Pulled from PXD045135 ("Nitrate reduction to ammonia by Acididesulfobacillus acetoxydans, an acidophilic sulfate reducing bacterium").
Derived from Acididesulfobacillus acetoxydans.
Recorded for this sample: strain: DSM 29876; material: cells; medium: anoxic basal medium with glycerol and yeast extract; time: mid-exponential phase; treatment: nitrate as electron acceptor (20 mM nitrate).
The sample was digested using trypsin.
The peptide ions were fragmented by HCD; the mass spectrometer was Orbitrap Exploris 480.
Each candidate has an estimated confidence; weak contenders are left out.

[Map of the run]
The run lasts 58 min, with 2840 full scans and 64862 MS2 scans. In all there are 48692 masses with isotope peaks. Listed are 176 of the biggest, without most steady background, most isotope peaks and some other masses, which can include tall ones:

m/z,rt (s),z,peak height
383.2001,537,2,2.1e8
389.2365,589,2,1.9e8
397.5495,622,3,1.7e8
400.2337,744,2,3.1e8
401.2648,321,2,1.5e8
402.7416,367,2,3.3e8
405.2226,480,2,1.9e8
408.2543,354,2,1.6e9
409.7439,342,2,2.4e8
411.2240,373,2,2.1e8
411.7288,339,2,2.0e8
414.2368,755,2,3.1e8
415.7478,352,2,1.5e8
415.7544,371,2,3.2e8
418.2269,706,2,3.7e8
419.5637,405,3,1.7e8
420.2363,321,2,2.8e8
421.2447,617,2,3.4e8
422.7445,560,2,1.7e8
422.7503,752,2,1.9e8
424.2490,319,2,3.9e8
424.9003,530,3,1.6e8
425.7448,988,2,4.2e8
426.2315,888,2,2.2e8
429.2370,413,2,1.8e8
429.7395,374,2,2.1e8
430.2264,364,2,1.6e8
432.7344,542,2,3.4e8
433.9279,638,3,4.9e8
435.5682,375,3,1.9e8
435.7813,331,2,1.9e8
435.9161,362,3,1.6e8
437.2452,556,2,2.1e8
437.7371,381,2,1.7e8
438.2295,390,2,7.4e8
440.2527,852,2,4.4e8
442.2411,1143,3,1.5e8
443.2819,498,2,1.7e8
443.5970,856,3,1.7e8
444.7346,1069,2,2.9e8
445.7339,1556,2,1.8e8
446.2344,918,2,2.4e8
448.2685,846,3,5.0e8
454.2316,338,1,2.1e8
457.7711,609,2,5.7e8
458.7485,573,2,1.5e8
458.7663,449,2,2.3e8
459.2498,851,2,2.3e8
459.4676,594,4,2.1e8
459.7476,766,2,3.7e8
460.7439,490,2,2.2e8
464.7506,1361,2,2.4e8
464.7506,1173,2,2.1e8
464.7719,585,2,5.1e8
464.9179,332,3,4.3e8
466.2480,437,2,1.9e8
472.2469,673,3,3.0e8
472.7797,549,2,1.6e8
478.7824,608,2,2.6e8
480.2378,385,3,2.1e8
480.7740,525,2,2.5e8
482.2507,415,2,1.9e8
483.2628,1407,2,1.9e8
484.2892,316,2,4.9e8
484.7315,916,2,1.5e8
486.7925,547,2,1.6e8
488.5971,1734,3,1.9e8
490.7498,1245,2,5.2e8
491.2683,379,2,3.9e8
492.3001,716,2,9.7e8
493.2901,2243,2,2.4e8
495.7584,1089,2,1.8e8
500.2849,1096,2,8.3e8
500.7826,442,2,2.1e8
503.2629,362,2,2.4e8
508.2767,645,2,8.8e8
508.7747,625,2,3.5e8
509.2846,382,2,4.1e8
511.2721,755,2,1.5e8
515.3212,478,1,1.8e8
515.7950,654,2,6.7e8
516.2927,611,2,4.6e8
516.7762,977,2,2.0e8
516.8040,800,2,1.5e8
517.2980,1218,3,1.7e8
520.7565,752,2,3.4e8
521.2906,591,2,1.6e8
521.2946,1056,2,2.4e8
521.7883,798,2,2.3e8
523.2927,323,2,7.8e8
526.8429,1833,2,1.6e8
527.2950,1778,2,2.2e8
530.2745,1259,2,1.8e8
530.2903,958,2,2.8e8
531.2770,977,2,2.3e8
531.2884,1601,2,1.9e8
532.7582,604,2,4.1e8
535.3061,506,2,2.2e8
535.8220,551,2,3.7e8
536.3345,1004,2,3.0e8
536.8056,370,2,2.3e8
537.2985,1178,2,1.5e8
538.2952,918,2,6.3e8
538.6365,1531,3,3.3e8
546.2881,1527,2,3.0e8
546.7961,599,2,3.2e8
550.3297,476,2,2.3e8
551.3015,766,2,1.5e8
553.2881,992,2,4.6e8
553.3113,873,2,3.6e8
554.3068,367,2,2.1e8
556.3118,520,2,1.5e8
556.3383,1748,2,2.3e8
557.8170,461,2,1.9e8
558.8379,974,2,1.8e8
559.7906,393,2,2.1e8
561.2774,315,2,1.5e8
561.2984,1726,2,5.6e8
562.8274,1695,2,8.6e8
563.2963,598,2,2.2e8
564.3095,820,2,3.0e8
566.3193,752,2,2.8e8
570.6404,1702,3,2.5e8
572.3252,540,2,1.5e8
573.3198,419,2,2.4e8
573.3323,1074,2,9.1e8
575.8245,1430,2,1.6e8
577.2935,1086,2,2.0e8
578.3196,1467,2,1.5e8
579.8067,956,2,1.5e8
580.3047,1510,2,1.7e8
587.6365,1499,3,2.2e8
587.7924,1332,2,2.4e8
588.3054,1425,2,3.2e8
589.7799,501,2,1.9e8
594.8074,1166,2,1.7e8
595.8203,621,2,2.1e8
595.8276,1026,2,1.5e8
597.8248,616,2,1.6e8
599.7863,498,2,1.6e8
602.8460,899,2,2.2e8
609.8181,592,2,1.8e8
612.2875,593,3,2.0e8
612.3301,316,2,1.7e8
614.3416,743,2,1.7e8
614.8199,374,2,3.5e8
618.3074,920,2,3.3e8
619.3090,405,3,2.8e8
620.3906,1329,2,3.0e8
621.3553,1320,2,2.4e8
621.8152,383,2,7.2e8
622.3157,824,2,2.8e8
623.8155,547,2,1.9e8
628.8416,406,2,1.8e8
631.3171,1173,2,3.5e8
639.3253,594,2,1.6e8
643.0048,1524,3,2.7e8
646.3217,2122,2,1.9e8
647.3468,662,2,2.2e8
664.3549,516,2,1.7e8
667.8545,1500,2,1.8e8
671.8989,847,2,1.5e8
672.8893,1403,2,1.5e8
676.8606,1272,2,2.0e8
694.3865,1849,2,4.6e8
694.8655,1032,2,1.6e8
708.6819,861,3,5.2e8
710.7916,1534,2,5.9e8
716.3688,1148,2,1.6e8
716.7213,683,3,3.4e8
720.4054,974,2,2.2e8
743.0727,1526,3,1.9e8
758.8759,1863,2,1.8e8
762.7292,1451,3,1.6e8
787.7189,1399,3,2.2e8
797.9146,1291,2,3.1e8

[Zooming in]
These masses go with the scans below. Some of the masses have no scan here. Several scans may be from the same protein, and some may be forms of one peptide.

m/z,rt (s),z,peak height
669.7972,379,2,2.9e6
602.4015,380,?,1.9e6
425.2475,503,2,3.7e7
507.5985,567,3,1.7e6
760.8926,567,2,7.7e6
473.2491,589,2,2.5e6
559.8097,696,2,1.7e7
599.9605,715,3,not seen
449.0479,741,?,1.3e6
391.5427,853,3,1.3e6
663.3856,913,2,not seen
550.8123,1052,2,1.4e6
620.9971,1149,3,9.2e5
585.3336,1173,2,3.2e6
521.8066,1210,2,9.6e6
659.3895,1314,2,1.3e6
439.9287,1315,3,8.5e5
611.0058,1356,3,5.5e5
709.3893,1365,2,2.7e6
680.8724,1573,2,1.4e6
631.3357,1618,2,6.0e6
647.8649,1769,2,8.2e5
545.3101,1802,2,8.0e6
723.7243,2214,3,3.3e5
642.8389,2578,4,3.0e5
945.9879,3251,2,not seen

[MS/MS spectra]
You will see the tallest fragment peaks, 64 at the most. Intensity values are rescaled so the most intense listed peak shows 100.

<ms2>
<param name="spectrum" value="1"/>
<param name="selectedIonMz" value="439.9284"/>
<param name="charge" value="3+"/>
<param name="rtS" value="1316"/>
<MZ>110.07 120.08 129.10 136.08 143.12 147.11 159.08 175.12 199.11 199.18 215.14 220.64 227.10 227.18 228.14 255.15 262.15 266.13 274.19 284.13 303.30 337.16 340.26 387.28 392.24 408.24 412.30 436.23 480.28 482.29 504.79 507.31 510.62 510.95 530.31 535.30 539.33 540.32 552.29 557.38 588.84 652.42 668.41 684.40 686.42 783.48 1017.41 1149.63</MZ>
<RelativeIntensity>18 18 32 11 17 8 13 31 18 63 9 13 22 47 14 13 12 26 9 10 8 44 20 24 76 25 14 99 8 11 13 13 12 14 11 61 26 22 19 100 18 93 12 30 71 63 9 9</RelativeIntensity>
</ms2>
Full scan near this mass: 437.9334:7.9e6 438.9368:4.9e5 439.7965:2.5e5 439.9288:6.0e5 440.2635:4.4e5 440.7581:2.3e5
Candidate peptides:
#1 GHAAVVPEGLLVR, 99%
Peak annotations: immonium H 110.07, y1 175.12, int PE-CO 199.11, int LL-CO 199.18, int PE 227.10, int LL 227.18, b3 266.13, y2 274.19, int PEG 284.13, b4 337.16, y3 387.28, y7²⁺ 392.24, a5 408.24, b5 436.23, a6 507.31, b6 535.30, y5 557.38, y6-H2O 668.41, y6 686.42, y7 783.48

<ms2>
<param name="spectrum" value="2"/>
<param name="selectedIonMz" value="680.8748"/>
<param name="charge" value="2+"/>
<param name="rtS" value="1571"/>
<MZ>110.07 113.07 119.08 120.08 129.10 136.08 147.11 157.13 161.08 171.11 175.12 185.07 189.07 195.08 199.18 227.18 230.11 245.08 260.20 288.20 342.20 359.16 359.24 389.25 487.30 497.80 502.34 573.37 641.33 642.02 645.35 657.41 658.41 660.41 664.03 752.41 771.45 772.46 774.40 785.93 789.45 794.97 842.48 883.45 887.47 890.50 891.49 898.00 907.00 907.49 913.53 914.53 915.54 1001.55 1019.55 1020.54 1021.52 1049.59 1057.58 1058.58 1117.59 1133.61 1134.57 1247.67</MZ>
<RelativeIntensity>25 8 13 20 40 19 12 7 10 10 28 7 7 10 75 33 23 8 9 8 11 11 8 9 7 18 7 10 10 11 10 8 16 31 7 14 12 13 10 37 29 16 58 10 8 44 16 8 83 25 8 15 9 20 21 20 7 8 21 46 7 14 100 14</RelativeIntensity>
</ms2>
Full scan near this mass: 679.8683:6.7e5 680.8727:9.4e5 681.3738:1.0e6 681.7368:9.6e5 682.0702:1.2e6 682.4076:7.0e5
Candidate peptides:
#1 LLDETESALTLR, 99%
Peak annotations: y1 175.12, a2 199.18, b2 227.18, y2 288.20, b3 342.20, y3 389.25, y4 502.34, y5 573.37, y6 660.41, y7-H2O 771.45, y7 789.45, y8 890.50, y9 1019.55, y10 1134.57, y11 1247.67
Looks chimeric with: GMIGSAANGLQALR, 2+, precursor 679.87. Ions: b2 189.07, y3 359.24, y4 487.30, y9 913.53, y11 1057.58

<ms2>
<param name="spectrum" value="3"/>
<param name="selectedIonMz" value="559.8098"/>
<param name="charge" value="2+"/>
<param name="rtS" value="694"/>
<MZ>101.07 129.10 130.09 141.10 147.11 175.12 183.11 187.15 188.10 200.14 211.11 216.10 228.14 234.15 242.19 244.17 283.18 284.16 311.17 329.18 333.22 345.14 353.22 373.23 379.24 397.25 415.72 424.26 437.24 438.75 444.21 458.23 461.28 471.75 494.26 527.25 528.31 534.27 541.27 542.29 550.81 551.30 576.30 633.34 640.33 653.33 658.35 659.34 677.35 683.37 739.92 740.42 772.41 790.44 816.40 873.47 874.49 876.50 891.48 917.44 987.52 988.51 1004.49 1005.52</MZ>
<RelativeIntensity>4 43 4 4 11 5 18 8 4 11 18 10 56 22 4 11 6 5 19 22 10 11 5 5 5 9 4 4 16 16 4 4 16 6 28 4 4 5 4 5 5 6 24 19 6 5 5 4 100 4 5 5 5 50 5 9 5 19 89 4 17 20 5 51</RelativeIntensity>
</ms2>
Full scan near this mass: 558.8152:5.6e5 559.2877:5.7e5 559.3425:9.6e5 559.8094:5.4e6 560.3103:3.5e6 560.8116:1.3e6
Candidate peptides:
#1 INTLTDQVSK, 99%
Peak annotations: immonium Q 101.07, y1-H2O 129.10, y1-NH3 130.09, y1 147.11, int NT-CO 188.10, a2 200.14, b2-NH3 211.11, int NT 216.10, b2 228.14, y2 234.15, b3-H2O 311.17, b3 329.18, y3 333.22, int TDQ 345.14, b4-H2O 424.26, y8-H2O²⁺ 437.24, int TDQV 444.21, y4 461.28, y9-H2O²⁺ 494.26, p-H2O²⁺ 550.81, p-NH3²⁺ 551.30, y5 576.30, b6-H2O 640.33, b6 658.35, y6-H2O 659.34, y6 677.35, y7 790.44, y8-H2O 873.47, y8 891.48, y9-H2O 987.52, y9-NH3 988.51, y9 1005.52

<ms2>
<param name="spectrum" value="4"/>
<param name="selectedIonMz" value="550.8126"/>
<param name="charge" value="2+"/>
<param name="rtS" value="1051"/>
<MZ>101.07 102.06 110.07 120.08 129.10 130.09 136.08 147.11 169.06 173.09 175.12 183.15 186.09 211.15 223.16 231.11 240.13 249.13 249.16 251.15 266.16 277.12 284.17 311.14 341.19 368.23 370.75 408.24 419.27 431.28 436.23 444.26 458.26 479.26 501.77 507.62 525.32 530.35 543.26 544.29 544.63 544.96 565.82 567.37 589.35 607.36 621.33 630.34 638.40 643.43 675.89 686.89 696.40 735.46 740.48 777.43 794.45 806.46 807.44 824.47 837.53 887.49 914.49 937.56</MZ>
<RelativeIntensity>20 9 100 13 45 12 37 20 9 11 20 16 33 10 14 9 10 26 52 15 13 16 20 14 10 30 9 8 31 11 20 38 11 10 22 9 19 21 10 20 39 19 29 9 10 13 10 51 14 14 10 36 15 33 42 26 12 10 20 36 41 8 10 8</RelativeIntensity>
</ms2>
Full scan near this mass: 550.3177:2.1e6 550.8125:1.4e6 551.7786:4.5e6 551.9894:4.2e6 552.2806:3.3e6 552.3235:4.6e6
Candidate peptides:
#1 YIQELLGHK, 99%
Peak annotations: immonium Q 101.07, immonium E 102.06, immonium H 110.07, y1-H2O 129.10, y1-NH3 130.09, immonium Y 136.08, y1 147.11, a2 249.16, y2-H2O 266.16, y2 284.17, y3 341.19, y5 567.37, y6 696.40, y7-H2O 806.46, y7-NH3 807.44, y7 824.47, y8 937.56
Looks chimeric with: ANLHILDHPLIQHK, 3+, precursor 550.32. Ions: b2 186.09, b4 436.23, y4 525.32, y5 638.40, y6 735.46, b7 777.43, b8 914.49

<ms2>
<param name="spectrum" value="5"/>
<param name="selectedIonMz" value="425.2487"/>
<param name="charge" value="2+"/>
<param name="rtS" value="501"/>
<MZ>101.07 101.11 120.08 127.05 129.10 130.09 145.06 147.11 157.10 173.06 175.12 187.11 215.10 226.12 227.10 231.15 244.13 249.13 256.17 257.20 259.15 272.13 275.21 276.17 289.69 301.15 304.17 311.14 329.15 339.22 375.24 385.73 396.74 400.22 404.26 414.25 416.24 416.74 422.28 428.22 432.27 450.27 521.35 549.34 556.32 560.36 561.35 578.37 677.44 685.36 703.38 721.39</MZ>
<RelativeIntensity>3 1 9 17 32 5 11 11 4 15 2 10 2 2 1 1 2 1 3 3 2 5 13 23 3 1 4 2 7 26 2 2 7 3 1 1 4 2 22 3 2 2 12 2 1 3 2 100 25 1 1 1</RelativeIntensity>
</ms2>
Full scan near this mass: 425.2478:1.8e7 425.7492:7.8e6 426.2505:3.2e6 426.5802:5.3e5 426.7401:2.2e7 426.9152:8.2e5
Candidate peptides:
#1 GDVGVFKK, 99%
Peak annotations: immonium K 101.11, immonium F 120.08, y1-H2O 129.10, y1-NH3 130.09, a2 145.06, y1 147.11, int VG 157.10, b2 173.06, int DV-CO 187.11, int DV 215.10, a3 244.13, int VGV 256.17, y2-H2O 257.20, b3 272.13, y2 275.21, int FK 276.17, y5²⁺ 289.69, a4 301.15, int GVF 304.17, b4-H2O 311.14, b4 329.15, y6²⁺ 339.22, int VFK 375.24, y7²⁺ 396.74, a5 400.22, y3-H2O 404.26, p-H2O²⁺ 416.24, p-NH3²⁺ 416.74, y3 422.28, b5 428.22, int GVFK 432.27, y4 521.35, y5 578.37, y6 677.44, b7 703.38

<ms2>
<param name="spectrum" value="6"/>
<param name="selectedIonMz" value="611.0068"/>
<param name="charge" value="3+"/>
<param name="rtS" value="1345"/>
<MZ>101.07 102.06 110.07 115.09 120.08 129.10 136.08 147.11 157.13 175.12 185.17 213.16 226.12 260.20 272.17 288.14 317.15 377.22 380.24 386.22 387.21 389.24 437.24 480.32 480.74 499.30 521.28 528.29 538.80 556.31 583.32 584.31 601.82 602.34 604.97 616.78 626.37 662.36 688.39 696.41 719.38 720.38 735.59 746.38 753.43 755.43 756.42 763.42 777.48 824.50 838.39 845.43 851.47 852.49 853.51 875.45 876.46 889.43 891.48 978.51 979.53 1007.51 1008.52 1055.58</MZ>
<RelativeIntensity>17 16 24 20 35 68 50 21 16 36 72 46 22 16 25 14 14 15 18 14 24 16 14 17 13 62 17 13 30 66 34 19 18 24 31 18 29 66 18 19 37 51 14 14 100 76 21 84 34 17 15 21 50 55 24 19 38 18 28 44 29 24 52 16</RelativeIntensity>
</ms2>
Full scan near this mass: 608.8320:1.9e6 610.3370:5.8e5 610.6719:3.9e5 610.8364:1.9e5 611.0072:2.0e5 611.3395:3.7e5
Candidate peptides:
#1 RLLGWEPQYAGKDGLK, 90%
Peak annotations: immonium Q 101.07, immonium E 102.06, y1-H2O 129.10, immonium Y 136.08, y1 147.11, y2 260.20, y14³⁺ 521.28, y10²⁺ 538.80, b5 626.37, y7 688.39, b6 755.43, y8 851.47, b7 852.49, y9 979.53
Looks chimeric with: TREPVLGVSQTYLNPR, 3+, precursor 610.67. Ions: y1 175.12, y2 272.17, y3 386.22, y4 499.30, b5 583.32, y5 662.36, b6 696.41, b7 753.43, y6 763.42, y7 891.48, y8 978.51

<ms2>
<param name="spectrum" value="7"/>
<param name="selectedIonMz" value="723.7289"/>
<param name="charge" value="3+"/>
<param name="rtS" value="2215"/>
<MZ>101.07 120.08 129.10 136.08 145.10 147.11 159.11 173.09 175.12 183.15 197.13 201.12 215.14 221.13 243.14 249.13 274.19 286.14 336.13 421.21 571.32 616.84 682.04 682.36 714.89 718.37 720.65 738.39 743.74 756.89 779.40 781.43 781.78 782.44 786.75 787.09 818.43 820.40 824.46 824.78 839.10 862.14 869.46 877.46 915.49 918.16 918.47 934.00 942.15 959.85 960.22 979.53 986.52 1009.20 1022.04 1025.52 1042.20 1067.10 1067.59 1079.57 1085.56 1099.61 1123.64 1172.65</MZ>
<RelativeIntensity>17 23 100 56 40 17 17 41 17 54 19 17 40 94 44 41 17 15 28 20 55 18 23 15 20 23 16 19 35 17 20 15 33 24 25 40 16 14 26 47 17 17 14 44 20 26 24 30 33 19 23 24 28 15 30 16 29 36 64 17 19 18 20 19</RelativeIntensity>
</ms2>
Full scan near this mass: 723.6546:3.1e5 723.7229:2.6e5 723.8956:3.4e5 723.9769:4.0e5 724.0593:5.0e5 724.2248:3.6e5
Candidate peptides: unknown

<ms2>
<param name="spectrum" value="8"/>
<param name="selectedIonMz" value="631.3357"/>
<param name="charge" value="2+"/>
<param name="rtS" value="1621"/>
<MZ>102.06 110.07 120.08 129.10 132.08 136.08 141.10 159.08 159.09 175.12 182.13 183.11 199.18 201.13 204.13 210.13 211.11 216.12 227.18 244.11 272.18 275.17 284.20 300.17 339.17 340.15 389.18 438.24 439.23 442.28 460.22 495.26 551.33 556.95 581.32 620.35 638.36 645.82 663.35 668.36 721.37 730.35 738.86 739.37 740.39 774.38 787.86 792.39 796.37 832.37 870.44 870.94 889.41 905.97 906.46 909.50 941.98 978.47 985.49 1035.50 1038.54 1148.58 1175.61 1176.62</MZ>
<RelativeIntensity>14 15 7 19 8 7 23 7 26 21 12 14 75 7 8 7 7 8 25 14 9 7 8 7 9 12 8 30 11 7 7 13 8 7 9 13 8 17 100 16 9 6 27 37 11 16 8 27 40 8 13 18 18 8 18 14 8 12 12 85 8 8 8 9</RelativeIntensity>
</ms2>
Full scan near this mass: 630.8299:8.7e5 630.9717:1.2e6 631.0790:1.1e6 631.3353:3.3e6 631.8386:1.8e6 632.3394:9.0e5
Candidate peptides:
#1 LLGWEPQYAGK, 99%
Peak annotations: immonium E 102.06, y1-H2O 129.10, immonium Y 136.08, immonium W 159.09, a2 199.18, y2 204.13, int GW-CO 216.12, b2 227.18, int GW 244.11, y3 275.17, b3 284.20, int PQY 389.18, y4 438.24, int PQYA 460.22, b5-H2O 581.32, y6 663.35, y7-H2O 774.38, y7 792.39, y8 978.47, y9 1035.50, y10 1148.58

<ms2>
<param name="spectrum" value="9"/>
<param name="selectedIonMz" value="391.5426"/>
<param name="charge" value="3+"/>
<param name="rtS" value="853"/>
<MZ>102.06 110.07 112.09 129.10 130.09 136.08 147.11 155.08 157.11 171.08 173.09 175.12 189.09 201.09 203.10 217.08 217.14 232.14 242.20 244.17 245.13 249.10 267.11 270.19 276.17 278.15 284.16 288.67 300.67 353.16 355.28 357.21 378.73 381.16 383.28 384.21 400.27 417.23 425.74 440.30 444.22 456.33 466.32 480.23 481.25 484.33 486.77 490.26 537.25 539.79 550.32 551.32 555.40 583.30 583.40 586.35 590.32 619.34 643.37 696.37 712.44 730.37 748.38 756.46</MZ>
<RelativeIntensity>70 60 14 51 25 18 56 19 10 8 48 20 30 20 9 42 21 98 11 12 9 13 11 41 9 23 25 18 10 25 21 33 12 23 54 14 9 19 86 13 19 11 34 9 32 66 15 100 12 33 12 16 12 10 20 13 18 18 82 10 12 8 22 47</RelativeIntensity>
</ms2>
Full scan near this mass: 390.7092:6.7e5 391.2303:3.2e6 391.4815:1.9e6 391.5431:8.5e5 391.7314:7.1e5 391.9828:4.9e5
Candidate peptides:
#1 AESELGWRPK, 99%
Peak annotations: immonium E 102.06, immonium R-NH3 112.09, y1-H2O 129.10, y1-NH3 130.09, y1 147.11, a2 173.09, b2 201.09, y2 244.17, y6²⁺ 378.73, y3 400.27, y8²⁺ 486.77, y4 586.35, y5 643.37, y6 756.46
Looks chimeric with: RLITVEHIRPDGR, 4+, precursor 391.23. Ions: y1 175.12, y2 232.14, b2 270.19, b3 383.28, b4 484.33, b5 583.40, b6 712.44

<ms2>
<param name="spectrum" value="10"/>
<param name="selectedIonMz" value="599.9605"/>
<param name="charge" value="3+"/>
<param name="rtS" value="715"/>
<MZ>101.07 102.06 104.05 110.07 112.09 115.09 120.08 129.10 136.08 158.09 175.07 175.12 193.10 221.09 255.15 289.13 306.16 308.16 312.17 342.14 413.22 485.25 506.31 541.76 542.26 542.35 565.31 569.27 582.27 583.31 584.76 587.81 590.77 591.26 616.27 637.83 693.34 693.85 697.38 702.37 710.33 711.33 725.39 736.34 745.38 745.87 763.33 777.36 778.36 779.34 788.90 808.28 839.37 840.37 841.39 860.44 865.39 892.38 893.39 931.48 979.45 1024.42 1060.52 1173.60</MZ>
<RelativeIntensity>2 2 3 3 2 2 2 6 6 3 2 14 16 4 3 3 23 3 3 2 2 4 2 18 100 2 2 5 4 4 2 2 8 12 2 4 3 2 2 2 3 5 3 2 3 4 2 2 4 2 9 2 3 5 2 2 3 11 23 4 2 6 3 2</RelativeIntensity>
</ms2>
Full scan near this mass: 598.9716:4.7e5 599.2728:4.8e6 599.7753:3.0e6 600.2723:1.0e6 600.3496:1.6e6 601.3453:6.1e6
Candidate peptides:
#1 GYSSQTIEAYKGHAER picked at isotope +1, 99%
Peak annotations: immonium Q 101.07, immonium E 102.06, immonium H 110.07, immonium R-NH3 112.09, immonium Y 136.08, y1-NH3 158.09, y1 175.12, a2 193.10, b2 221.09, y11²⁺ 637.83, y6 697.38, y13²⁺ 745.38, y14²⁺ 788.90, y7 860.44, y8 931.48, y9 1060.52, y10 1173.60

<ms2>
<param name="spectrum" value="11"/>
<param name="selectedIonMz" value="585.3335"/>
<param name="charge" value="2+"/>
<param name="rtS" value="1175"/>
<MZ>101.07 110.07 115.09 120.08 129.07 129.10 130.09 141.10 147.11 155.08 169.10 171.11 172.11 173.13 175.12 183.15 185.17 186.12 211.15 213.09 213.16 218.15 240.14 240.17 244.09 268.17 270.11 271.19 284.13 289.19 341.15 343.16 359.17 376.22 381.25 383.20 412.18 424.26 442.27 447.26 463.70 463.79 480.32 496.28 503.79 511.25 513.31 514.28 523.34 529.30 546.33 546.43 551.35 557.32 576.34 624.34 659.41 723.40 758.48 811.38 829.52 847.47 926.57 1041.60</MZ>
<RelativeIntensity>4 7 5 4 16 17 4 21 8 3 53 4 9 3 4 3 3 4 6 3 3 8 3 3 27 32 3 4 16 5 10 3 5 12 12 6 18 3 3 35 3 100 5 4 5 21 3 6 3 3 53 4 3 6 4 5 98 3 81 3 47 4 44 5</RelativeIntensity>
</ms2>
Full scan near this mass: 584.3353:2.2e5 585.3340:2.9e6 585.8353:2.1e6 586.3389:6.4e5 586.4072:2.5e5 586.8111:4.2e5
Candidate peptides:
#1 AGDPAVLVASAAK, 99%
Peak annotations: a2 101.07, b2 129.07, y1-H2O 129.10, y1-NH3 130.09, int PA-CO 141.10, y1 147.11, int PA 169.10, int AV 171.11, int VL-CO 185.17, int DP 213.09, int VL 213.16, y2 218.15, b3 244.09, int PAV 268.17, int GDP 270.11, int DPA 284.13, y3 289.19, b4 341.15, y4 376.22, int PAVL 381.25, int DPAV 383.20, b5 412.18, y5 447.26, y10²⁺ 463.79, int PAVLV 480.32, b6 511.25, y6-NH3 529.30, y6 546.33, b7 624.34, y7 659.41, b8 723.40, y8 758.48, y9 829.52, y10 926.57, y11 1041.60

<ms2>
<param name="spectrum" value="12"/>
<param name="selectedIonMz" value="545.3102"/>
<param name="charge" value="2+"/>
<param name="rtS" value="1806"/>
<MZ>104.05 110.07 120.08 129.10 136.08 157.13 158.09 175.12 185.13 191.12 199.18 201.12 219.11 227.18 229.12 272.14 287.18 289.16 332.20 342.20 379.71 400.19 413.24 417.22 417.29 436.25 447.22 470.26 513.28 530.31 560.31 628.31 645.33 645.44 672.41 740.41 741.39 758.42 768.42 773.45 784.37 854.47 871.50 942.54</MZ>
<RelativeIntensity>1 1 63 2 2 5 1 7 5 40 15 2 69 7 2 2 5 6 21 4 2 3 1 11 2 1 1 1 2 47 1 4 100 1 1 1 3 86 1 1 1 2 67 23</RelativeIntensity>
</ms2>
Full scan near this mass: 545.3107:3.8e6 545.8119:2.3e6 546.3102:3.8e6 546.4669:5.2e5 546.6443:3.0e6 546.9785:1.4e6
Candidate peptides:
#1 FALLDLQNR, 99%
Peak annotations: immonium F 120.08, int AL-CO 157.13, y1-NH3 158.09, y1 175.12, int AL 185.13, a2 191.12, int LL-CO 199.18, int LD-CO 201.12, b2 219.11, int LL 227.18, int LD 229.12, y2-NH3 272.14, y2 289.16, b3 332.20, int LLD 342.20, y6²⁺ 379.71, y3-NH3 400.19, int ALLD 413.24, y3 417.22, y7²⁺ 436.25, y4-NH3 513.28, y4 530.31, b5 560.31, y5-NH3 628.31, y5 645.33, y6-H2O 740.41, y6-NH3 741.39, y6 758.42, y7-NH3 854.47, y7 871.50, y8 942.54

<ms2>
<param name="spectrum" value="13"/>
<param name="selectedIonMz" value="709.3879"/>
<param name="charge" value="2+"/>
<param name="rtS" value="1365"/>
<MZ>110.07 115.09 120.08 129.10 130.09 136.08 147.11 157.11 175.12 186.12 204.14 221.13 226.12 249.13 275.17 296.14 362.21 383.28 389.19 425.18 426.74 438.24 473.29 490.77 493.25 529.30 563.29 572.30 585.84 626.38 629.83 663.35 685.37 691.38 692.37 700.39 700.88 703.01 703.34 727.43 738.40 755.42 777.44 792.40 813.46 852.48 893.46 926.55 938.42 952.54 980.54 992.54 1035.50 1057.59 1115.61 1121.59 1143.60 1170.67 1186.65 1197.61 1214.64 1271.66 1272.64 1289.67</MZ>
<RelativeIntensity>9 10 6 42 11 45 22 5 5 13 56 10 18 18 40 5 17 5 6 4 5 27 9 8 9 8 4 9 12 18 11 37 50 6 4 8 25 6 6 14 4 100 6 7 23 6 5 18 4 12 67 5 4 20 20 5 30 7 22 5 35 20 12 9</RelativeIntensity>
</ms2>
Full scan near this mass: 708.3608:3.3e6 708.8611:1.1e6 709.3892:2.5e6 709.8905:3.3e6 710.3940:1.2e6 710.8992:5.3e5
Compared with scan 8, the neutral mass is about 156.10 Da heavier. The peaks in common include scan 8's y2, y3, y4, y6, y7 and y9. Moved by the same mass: that scan's b2 to 383.28 (b3 here).
Candidate peptides:
#1 RLLGWEPQYAGK, 99%
Peak annotations: y1-H2O 129.10, y1-NH3 130.09, immonium Y 136.08, y1 147.11, y2-H2O 186.12, y2 204.14, int PQ 226.12, y3 275.17, b3 383.28, int PQY 389.19, b7²⁺ 426.74, y4 438.24, b8²⁺ 490.77, b9²⁺ 572.30, b5 626.38, y6 663.35, p-H2O²⁺ 700.39, p-NH3²⁺ 700.88, a6 727.43, b6-NH3 738.40, b6 755.42, y7 792.40, b7 852.48, a8 952.54, b8 980.54, y9 1035.50, a9 1115.61, b9 1143.60, a10 1186.65, b10-NH3 1197.61, b10 1214.64, b11 1271.66
Looks chimeric with: TFIMLKPDAVQR, 2+, precursor 709.90. Ions: y1 175.12, b2 249.13, b3 362.21, y4 473.29, b4 493.25, y6 685.37, y7 813.46, y8 926.55, y9 1057.59, y10 1170.67

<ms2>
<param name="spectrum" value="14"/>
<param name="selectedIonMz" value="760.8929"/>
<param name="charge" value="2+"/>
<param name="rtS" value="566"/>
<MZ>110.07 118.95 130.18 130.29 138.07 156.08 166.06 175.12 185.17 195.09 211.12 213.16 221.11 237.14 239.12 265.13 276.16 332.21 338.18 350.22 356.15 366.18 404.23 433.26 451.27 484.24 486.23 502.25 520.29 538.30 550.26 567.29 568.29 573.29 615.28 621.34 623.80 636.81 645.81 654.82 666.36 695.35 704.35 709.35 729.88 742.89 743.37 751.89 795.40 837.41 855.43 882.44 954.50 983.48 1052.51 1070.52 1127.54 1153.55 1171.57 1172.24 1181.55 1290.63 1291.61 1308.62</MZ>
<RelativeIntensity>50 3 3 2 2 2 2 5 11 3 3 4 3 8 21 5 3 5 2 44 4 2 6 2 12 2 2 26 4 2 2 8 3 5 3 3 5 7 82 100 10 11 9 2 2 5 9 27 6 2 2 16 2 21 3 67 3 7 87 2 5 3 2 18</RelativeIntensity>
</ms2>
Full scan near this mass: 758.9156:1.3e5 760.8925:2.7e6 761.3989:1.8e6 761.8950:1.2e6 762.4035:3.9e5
Candidate peptides:
#1 IVHTSTSEVYGTAR, 99%
Peak annotations: immonium H 110.07, y1 175.12, a2 185.17, int HT-CO 211.12, b2 213.16, int HT-H2O 221.11, int VH 237.14, int HT 239.12, b3-H2O 332.21, int VHT 338.18, b3 350.22, y4 404.23, b4-H2O 433.26, b4 451.27, b5-H2O 520.29, b5 538.30, y5-NH3 550.26, y5 567.29, b6-H2O 621.34, y12-H2O²⁺ 645.81, y12²⁺ 654.82, y6 666.36, y13-H2O²⁺ 695.35, y13²⁺ 704.35, p-H2O²⁺ 751.89, y7 795.40, b8-H2O 837.41, b8 855.43, y8 882.44, b9 954.50, y9 983.48, y10-H2O 1052.51, y10 1070.52, y11-H2O 1153.55, y11 1171.57, y12-H2O 1290.63, y12-NH3 1291.61, y12 1308.62

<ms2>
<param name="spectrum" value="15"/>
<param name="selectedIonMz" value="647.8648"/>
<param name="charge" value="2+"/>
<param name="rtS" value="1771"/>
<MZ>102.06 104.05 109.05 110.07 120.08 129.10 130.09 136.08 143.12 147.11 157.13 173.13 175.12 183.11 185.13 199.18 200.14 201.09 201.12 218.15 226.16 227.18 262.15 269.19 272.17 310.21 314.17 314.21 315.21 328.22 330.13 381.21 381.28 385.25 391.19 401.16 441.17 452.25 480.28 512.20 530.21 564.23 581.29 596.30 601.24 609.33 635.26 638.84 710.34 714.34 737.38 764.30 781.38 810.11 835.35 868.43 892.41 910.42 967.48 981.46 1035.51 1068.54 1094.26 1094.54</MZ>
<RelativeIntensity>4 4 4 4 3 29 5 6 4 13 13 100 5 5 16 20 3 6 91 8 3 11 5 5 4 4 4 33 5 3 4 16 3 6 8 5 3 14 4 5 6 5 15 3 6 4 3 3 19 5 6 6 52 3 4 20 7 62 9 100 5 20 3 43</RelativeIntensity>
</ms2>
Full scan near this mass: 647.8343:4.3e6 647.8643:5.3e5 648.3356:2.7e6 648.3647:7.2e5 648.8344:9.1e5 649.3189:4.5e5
Candidate peptides:
#1 LLTVMQEYGIK, 99%
Peak annotations: immonium E 102.06, immonium M 104.05, y1-H2O 129.10, y1-NH3 130.09, immonium Y 136.08, y1 147.11, a2 199.18, b2 227.18, b3-H2O 310.21, b3 328.22, y4 480.28, y5 609.33, p-H2O²⁺ 638.84, y6 737.38, y7 868.43, y8 967.48, b9 1035.51, y9 1068.54
Looks chimeric with: SLLAEAEEAYAK, 2+, precursor 647.83. Ions: b2 201.12, y2 218.15, b3 314.21, y3 381.21, b4 385.25, y4 452.25, y5 581.29, y6 710.34, y7 781.38, y8 910.42, y9 981.46, y10 1094.54

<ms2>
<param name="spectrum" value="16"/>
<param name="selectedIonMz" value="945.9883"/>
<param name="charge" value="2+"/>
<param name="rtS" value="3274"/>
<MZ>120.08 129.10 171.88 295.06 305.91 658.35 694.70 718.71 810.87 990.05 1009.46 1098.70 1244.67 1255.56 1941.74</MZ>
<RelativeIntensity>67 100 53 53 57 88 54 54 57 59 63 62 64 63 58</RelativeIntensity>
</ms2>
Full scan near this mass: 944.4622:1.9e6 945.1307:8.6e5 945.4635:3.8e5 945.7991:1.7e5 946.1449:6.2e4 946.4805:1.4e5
Candidate peptides: not identified

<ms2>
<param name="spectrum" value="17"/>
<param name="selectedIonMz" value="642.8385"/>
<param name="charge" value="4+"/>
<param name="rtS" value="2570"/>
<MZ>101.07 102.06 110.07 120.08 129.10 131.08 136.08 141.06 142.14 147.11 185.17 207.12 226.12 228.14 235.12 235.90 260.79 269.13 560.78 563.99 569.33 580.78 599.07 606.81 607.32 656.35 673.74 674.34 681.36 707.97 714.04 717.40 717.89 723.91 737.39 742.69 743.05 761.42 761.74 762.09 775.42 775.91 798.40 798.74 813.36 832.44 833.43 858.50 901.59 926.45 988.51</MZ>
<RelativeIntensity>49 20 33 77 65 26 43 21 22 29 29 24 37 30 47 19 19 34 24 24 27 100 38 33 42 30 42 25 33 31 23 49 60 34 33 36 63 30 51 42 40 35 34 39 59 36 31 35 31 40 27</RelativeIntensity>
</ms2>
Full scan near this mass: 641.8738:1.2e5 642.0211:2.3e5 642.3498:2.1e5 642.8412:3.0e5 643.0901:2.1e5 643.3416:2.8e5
Candidate peptides: no reliable match

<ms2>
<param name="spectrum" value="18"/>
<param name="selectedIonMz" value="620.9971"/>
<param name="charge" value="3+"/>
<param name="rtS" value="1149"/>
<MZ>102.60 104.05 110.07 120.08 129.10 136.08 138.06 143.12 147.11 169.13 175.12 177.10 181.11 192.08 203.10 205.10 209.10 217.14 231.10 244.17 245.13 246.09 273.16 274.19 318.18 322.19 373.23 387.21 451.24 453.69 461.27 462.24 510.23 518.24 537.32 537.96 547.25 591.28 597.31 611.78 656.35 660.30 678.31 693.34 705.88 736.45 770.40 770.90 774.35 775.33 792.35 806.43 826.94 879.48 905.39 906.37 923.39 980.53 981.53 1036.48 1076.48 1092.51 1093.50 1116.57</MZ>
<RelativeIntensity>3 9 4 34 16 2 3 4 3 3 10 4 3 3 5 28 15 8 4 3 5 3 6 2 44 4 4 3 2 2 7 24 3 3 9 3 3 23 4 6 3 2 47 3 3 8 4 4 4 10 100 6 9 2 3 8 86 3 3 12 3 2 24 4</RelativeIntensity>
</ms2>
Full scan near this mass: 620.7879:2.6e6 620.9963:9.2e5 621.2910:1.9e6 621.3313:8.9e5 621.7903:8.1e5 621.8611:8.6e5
Candidate peptides:
#1 AHLEVFAGDIRDPHGVK, 90%
Peak annotations: immonium H 110.07, immonium F 120.08, y1-H2O 129.10, y1 147.11, a2 181.11, b2 209.10, b3 322.19, b4 451.24, y8²⁺ 461.27, y5 537.32, y12²⁺ 656.35, y13²⁺ 705.88, y14²⁺ 770.40, y14²⁺ M+1 770.90, y15²⁺ 826.94
Looks chimeric with: FGLMNSEGTER, 2+, precursor 620.79. Ions: y1 175.12, b2 205.10, b3 318.18, y4 462.24, y5 591.28, y6 678.31, y7 792.35, y8 923.39, y9 1036.48, y10 1093.50

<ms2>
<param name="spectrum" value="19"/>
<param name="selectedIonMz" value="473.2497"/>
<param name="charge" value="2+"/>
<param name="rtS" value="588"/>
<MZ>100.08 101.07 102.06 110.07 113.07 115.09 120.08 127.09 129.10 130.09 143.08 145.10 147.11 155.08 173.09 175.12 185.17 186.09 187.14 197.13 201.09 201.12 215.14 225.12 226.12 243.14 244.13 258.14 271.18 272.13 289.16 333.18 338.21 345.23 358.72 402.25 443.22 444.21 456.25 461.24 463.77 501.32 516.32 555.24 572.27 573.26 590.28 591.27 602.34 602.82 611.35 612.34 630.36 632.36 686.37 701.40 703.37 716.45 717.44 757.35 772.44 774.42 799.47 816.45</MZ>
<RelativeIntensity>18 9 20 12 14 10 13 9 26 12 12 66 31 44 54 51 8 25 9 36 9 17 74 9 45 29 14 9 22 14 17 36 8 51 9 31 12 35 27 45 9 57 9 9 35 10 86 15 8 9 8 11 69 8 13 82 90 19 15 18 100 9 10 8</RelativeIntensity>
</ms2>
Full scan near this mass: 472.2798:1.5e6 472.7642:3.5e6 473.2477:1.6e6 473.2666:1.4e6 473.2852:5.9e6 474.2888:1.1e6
Candidate peptides:
#1 ELLEQGEK, 99%
Peak annotations: immonium Q 101.07, a1 102.06, y1-H2O 129.10, y1-NH3 130.09, y1 147.11, a2 215.14, b2-H2O 225.12, b2 243.14, y2-H2O 258.14, y3 333.18, b3-H2O 338.21, y4-NH3 444.21, y4 461.24, y5-H2O 572.27, y5 590.28, y6 703.37, y7 816.45
Looks chimeric with: ATAAEVINR, 2+, precursor 472.76. Ions: b2 173.09, y1 175.12, b3 244.13, y2 289.16, y3 402.25, y4 501.32, y5 630.36, y6 701.40, y7 772.44

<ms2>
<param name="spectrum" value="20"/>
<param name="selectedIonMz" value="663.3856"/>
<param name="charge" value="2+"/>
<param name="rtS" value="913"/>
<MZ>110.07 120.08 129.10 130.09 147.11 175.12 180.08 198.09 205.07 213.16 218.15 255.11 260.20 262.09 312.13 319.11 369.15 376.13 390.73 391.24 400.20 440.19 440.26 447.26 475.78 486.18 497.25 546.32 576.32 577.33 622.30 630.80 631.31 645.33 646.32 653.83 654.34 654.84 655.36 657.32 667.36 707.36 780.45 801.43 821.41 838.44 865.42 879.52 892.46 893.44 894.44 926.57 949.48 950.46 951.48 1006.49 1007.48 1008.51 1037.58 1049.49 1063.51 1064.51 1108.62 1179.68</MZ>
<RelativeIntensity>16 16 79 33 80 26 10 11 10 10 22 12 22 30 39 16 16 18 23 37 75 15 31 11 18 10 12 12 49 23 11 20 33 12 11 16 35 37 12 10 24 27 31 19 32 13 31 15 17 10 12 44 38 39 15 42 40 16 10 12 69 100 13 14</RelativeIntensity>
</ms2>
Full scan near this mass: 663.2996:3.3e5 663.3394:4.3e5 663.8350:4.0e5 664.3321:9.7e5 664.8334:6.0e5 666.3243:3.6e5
Compared with scan 11, the neutral mass is about 156.10 Da heavier. Shared peaks include scan 11's y1, y2, y5, y6 and y10. Shifted by that mass: that scan's b3 to 400.20 (b4 here), b4 to 497.25 (b5 here), b6 to 667.36 (b7 here), b7 to 780.45 (b8 here), b8 to 879.52 (b9 here).
Candidate peptides:
#1 RAGDPAVLVASAAK, 99%
Peak annotations: y1-H2O 129.10, y1-NH3 130.09, y1 147.11, y2 218.15, b8²⁺ 390.73, b4 400.20, b9²⁺ 440.26, y5 447.26, b10²⁺ 475.78, b5 497.25, y6 546.32, y13-H2O²⁺ 576.32, b7 667.36, b8 780.45, b9 879.52, y10 926.57, b11 1037.58, b12 1108.62, b13 1179.68
Looks chimeric with: GGM(ox)GGGANMGQMLK, 2+, precursor 662.80. Ions: y2 260.20, b3 262.09, b4 319.11, b5 376.13, y3 391.24, y6 707.36, y10 1006.49, y11 1063.51

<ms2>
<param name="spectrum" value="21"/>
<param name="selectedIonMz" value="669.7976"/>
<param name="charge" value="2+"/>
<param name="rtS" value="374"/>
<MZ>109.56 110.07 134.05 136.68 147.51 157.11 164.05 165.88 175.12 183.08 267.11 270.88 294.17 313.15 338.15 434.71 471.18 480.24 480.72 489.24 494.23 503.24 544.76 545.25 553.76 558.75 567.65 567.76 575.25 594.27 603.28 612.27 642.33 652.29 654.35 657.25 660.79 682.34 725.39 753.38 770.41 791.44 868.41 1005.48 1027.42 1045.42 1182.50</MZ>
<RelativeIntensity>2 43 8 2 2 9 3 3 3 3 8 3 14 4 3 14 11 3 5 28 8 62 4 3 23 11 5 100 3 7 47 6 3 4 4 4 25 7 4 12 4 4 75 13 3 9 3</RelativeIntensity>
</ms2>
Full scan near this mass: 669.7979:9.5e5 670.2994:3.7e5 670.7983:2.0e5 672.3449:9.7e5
Candidate peptides:
#1 RHPSGFADHEAD, 99%
Peak annotations: immonium H 110.07, y1 134.05, int HE 267.11, b2 294.17, int HEA 338.15, b8²⁺ 434.71, y4 471.18, b9-H2O²⁺ 494.23, b9²⁺ 503.24, b10-H2O²⁺ 558.75, b10²⁺ 567.76, int PSGFAD 575.25, b11-H2O²⁺ 594.27, b11²⁺ 603.28, a6 654.35, y6 657.25, p-H2O²⁺ 660.79, b6 682.34, a7 725.39, b7 753.38, b8 868.41, b9 1005.48, y10-H2O 1027.42, y10 1045.42, y11 1182.50

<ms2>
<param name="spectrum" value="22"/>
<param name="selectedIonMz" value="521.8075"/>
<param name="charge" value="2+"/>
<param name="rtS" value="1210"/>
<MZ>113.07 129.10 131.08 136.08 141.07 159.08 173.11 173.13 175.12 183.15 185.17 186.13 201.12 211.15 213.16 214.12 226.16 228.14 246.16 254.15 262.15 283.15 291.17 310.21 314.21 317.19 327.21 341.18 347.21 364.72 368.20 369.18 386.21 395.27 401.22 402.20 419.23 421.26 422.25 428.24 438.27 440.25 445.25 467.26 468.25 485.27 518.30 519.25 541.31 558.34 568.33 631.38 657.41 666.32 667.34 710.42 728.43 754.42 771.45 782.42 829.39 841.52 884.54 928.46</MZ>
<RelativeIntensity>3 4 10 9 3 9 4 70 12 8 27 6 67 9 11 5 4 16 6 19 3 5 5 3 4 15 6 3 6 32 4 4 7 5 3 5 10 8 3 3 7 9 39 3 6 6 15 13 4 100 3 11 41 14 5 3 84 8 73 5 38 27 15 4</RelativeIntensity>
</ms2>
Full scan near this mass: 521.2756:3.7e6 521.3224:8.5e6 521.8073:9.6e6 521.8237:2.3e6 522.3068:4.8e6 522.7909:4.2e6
Candidate peptides:
#1 GTLNVLQAAR, 99%
Peak annotations: a2 131.08, b2-H2O 141.07, b2 159.08, y1 175.12, y2 246.16, b3-H2O 254.15, y3 317.19, int LNV 327.21, b4-H2O 368.20, b4-NH3 369.18, b4 386.21, y4 445.25, b5-H2O 467.26, b5-NH3 468.25, b5 485.27, y5-NH3 541.31, y5 558.34, y6 657.41, y7-NH3 754.42, y7 771.45, y8 884.54
Looks chimeric with: TVLPLVQSGK, 2+, precursor 521.32. Ions: b2 201.12, y3 291.17, b3 314.21, y4 419.23, y5 518.30, y6 631.38, y7 728.43, y8 841.52

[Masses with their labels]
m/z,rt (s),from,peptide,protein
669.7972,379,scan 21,RHPSGFADHEAD,UDP-glucose 4-epimerase (A0A8S0W821)
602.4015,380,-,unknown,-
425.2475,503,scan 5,GDVGVFKK,ABC transporter (A0A8S0Y1X5)
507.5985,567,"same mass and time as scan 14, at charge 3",IVHTSTSEVYGTAR,"NAD dependent epimerase/dehydratase, LLPSF_EDH_00030 family (A0A8S0Y0I8)"
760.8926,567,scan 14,IVHTSTSEVYGTAR,"NAD dependent epimerase/dehydratase, LLPSF_EDH_00030 family (A0A8S0Y0I8)"
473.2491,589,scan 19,ELLEQGEK,UDP-glucose 4-epimerase (A0A8S0W821)
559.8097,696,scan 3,INTLTDQVSK,"Methyl-viologen-reducing hydrogenase, delta subunit (A0A8S0VYR2)"
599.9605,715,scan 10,GYSSQTIEAYKGHAER picked at isotope +1,Integrase (A0A8S0Y1V0)
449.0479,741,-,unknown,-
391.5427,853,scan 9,AESELGWRPK,UDP-glucose 4-epimerase (A0A8S0W821)
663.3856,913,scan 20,RAGDPAVLVASAAK,UDP-glucose 4-epimerase (A0A8S0W821)
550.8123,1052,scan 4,YIQELLGHK,Integrase (A0A8S0Y1V0)
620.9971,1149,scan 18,AHLEVFAGDIRDPHGVK,"NAD dependent epimerase/dehydratase, LLPSF_EDH_00030 family (A0A8S0Y0I8)"
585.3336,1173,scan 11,AGDPAVLVASAAK,UDP-glucose 4-epimerase (A0A8S0W821)
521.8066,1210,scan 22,GTLNVLQAAR,"NAD dependent epimerase/dehydratase, LLPSF_EDH_00030 family (A0A8S0Y0I8)"
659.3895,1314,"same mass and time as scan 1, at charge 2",GHAAVVPEGLLVR,UDP-glucose 4-epimerase (A0A8S0W821)
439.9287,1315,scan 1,GHAAVVPEGLLVR,UDP-glucose 4-epimerase (A0A8S0W821)
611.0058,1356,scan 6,RLLGWEPQYAGKDGLK,"NAD dependent epimerase/dehydratase, LLPSF_EDH_00030 family (A0A8S0Y0I8)"
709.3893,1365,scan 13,RLLGWEPQYAGK,"NAD dependent epimerase/dehydratase, LLPSF_EDH_00030 family (A0A8S0Y0I8)"
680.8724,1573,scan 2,LLDETESALTLR,Integrase (A0A8S0Y1V0)
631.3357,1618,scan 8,LLGWEPQYAGK,"NAD dependent epimerase/dehydratase, LLPSF_EDH_00030 family (A0A8S0Y0I8)"
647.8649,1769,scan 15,LLTVMQEYGIK,UDP-glucose 4-epimerase (A0A8S0W821)
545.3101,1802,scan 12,FALLDLQNR,ABC transporter (A0A8S0Y1X5)
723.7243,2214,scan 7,unknown,-
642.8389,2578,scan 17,unknown,-
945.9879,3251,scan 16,unknown,-

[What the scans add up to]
- Scans 1, 9, 11, 15, 19, 20 and 21: 7 peptides of UDP-glucose 4-epimerase (DEACI_2065, A0A8S0W821). These scans cover residues 19-26, 36-48, 99-109, 281-304 and 321-332 of its 332 residues.
- Scans 2, 4 and 10: 3 peptides of Integrase (DEACI_0398, A0A8S0Y1V0). These scans cover residues 94-121 and 333-341 of its 371 residues.
- Scans 5 and 12: 2 peptides of ABC transporter (DEACI_0714, A0A8S0Y1X5). These scans cover residues 67-74 and 114-122 of its 209 residues.
- Scans 6, 8, 13, 14, 18 and 22: 6 peptides of NAD dependent epimerase/dehydratase, LLPSF_EDH_00030 family (DEACI_2051, A0A8S0Y0I8). These scans cover residues 103-119, 154-163, 170-183 and 342-357 of its 383 residues.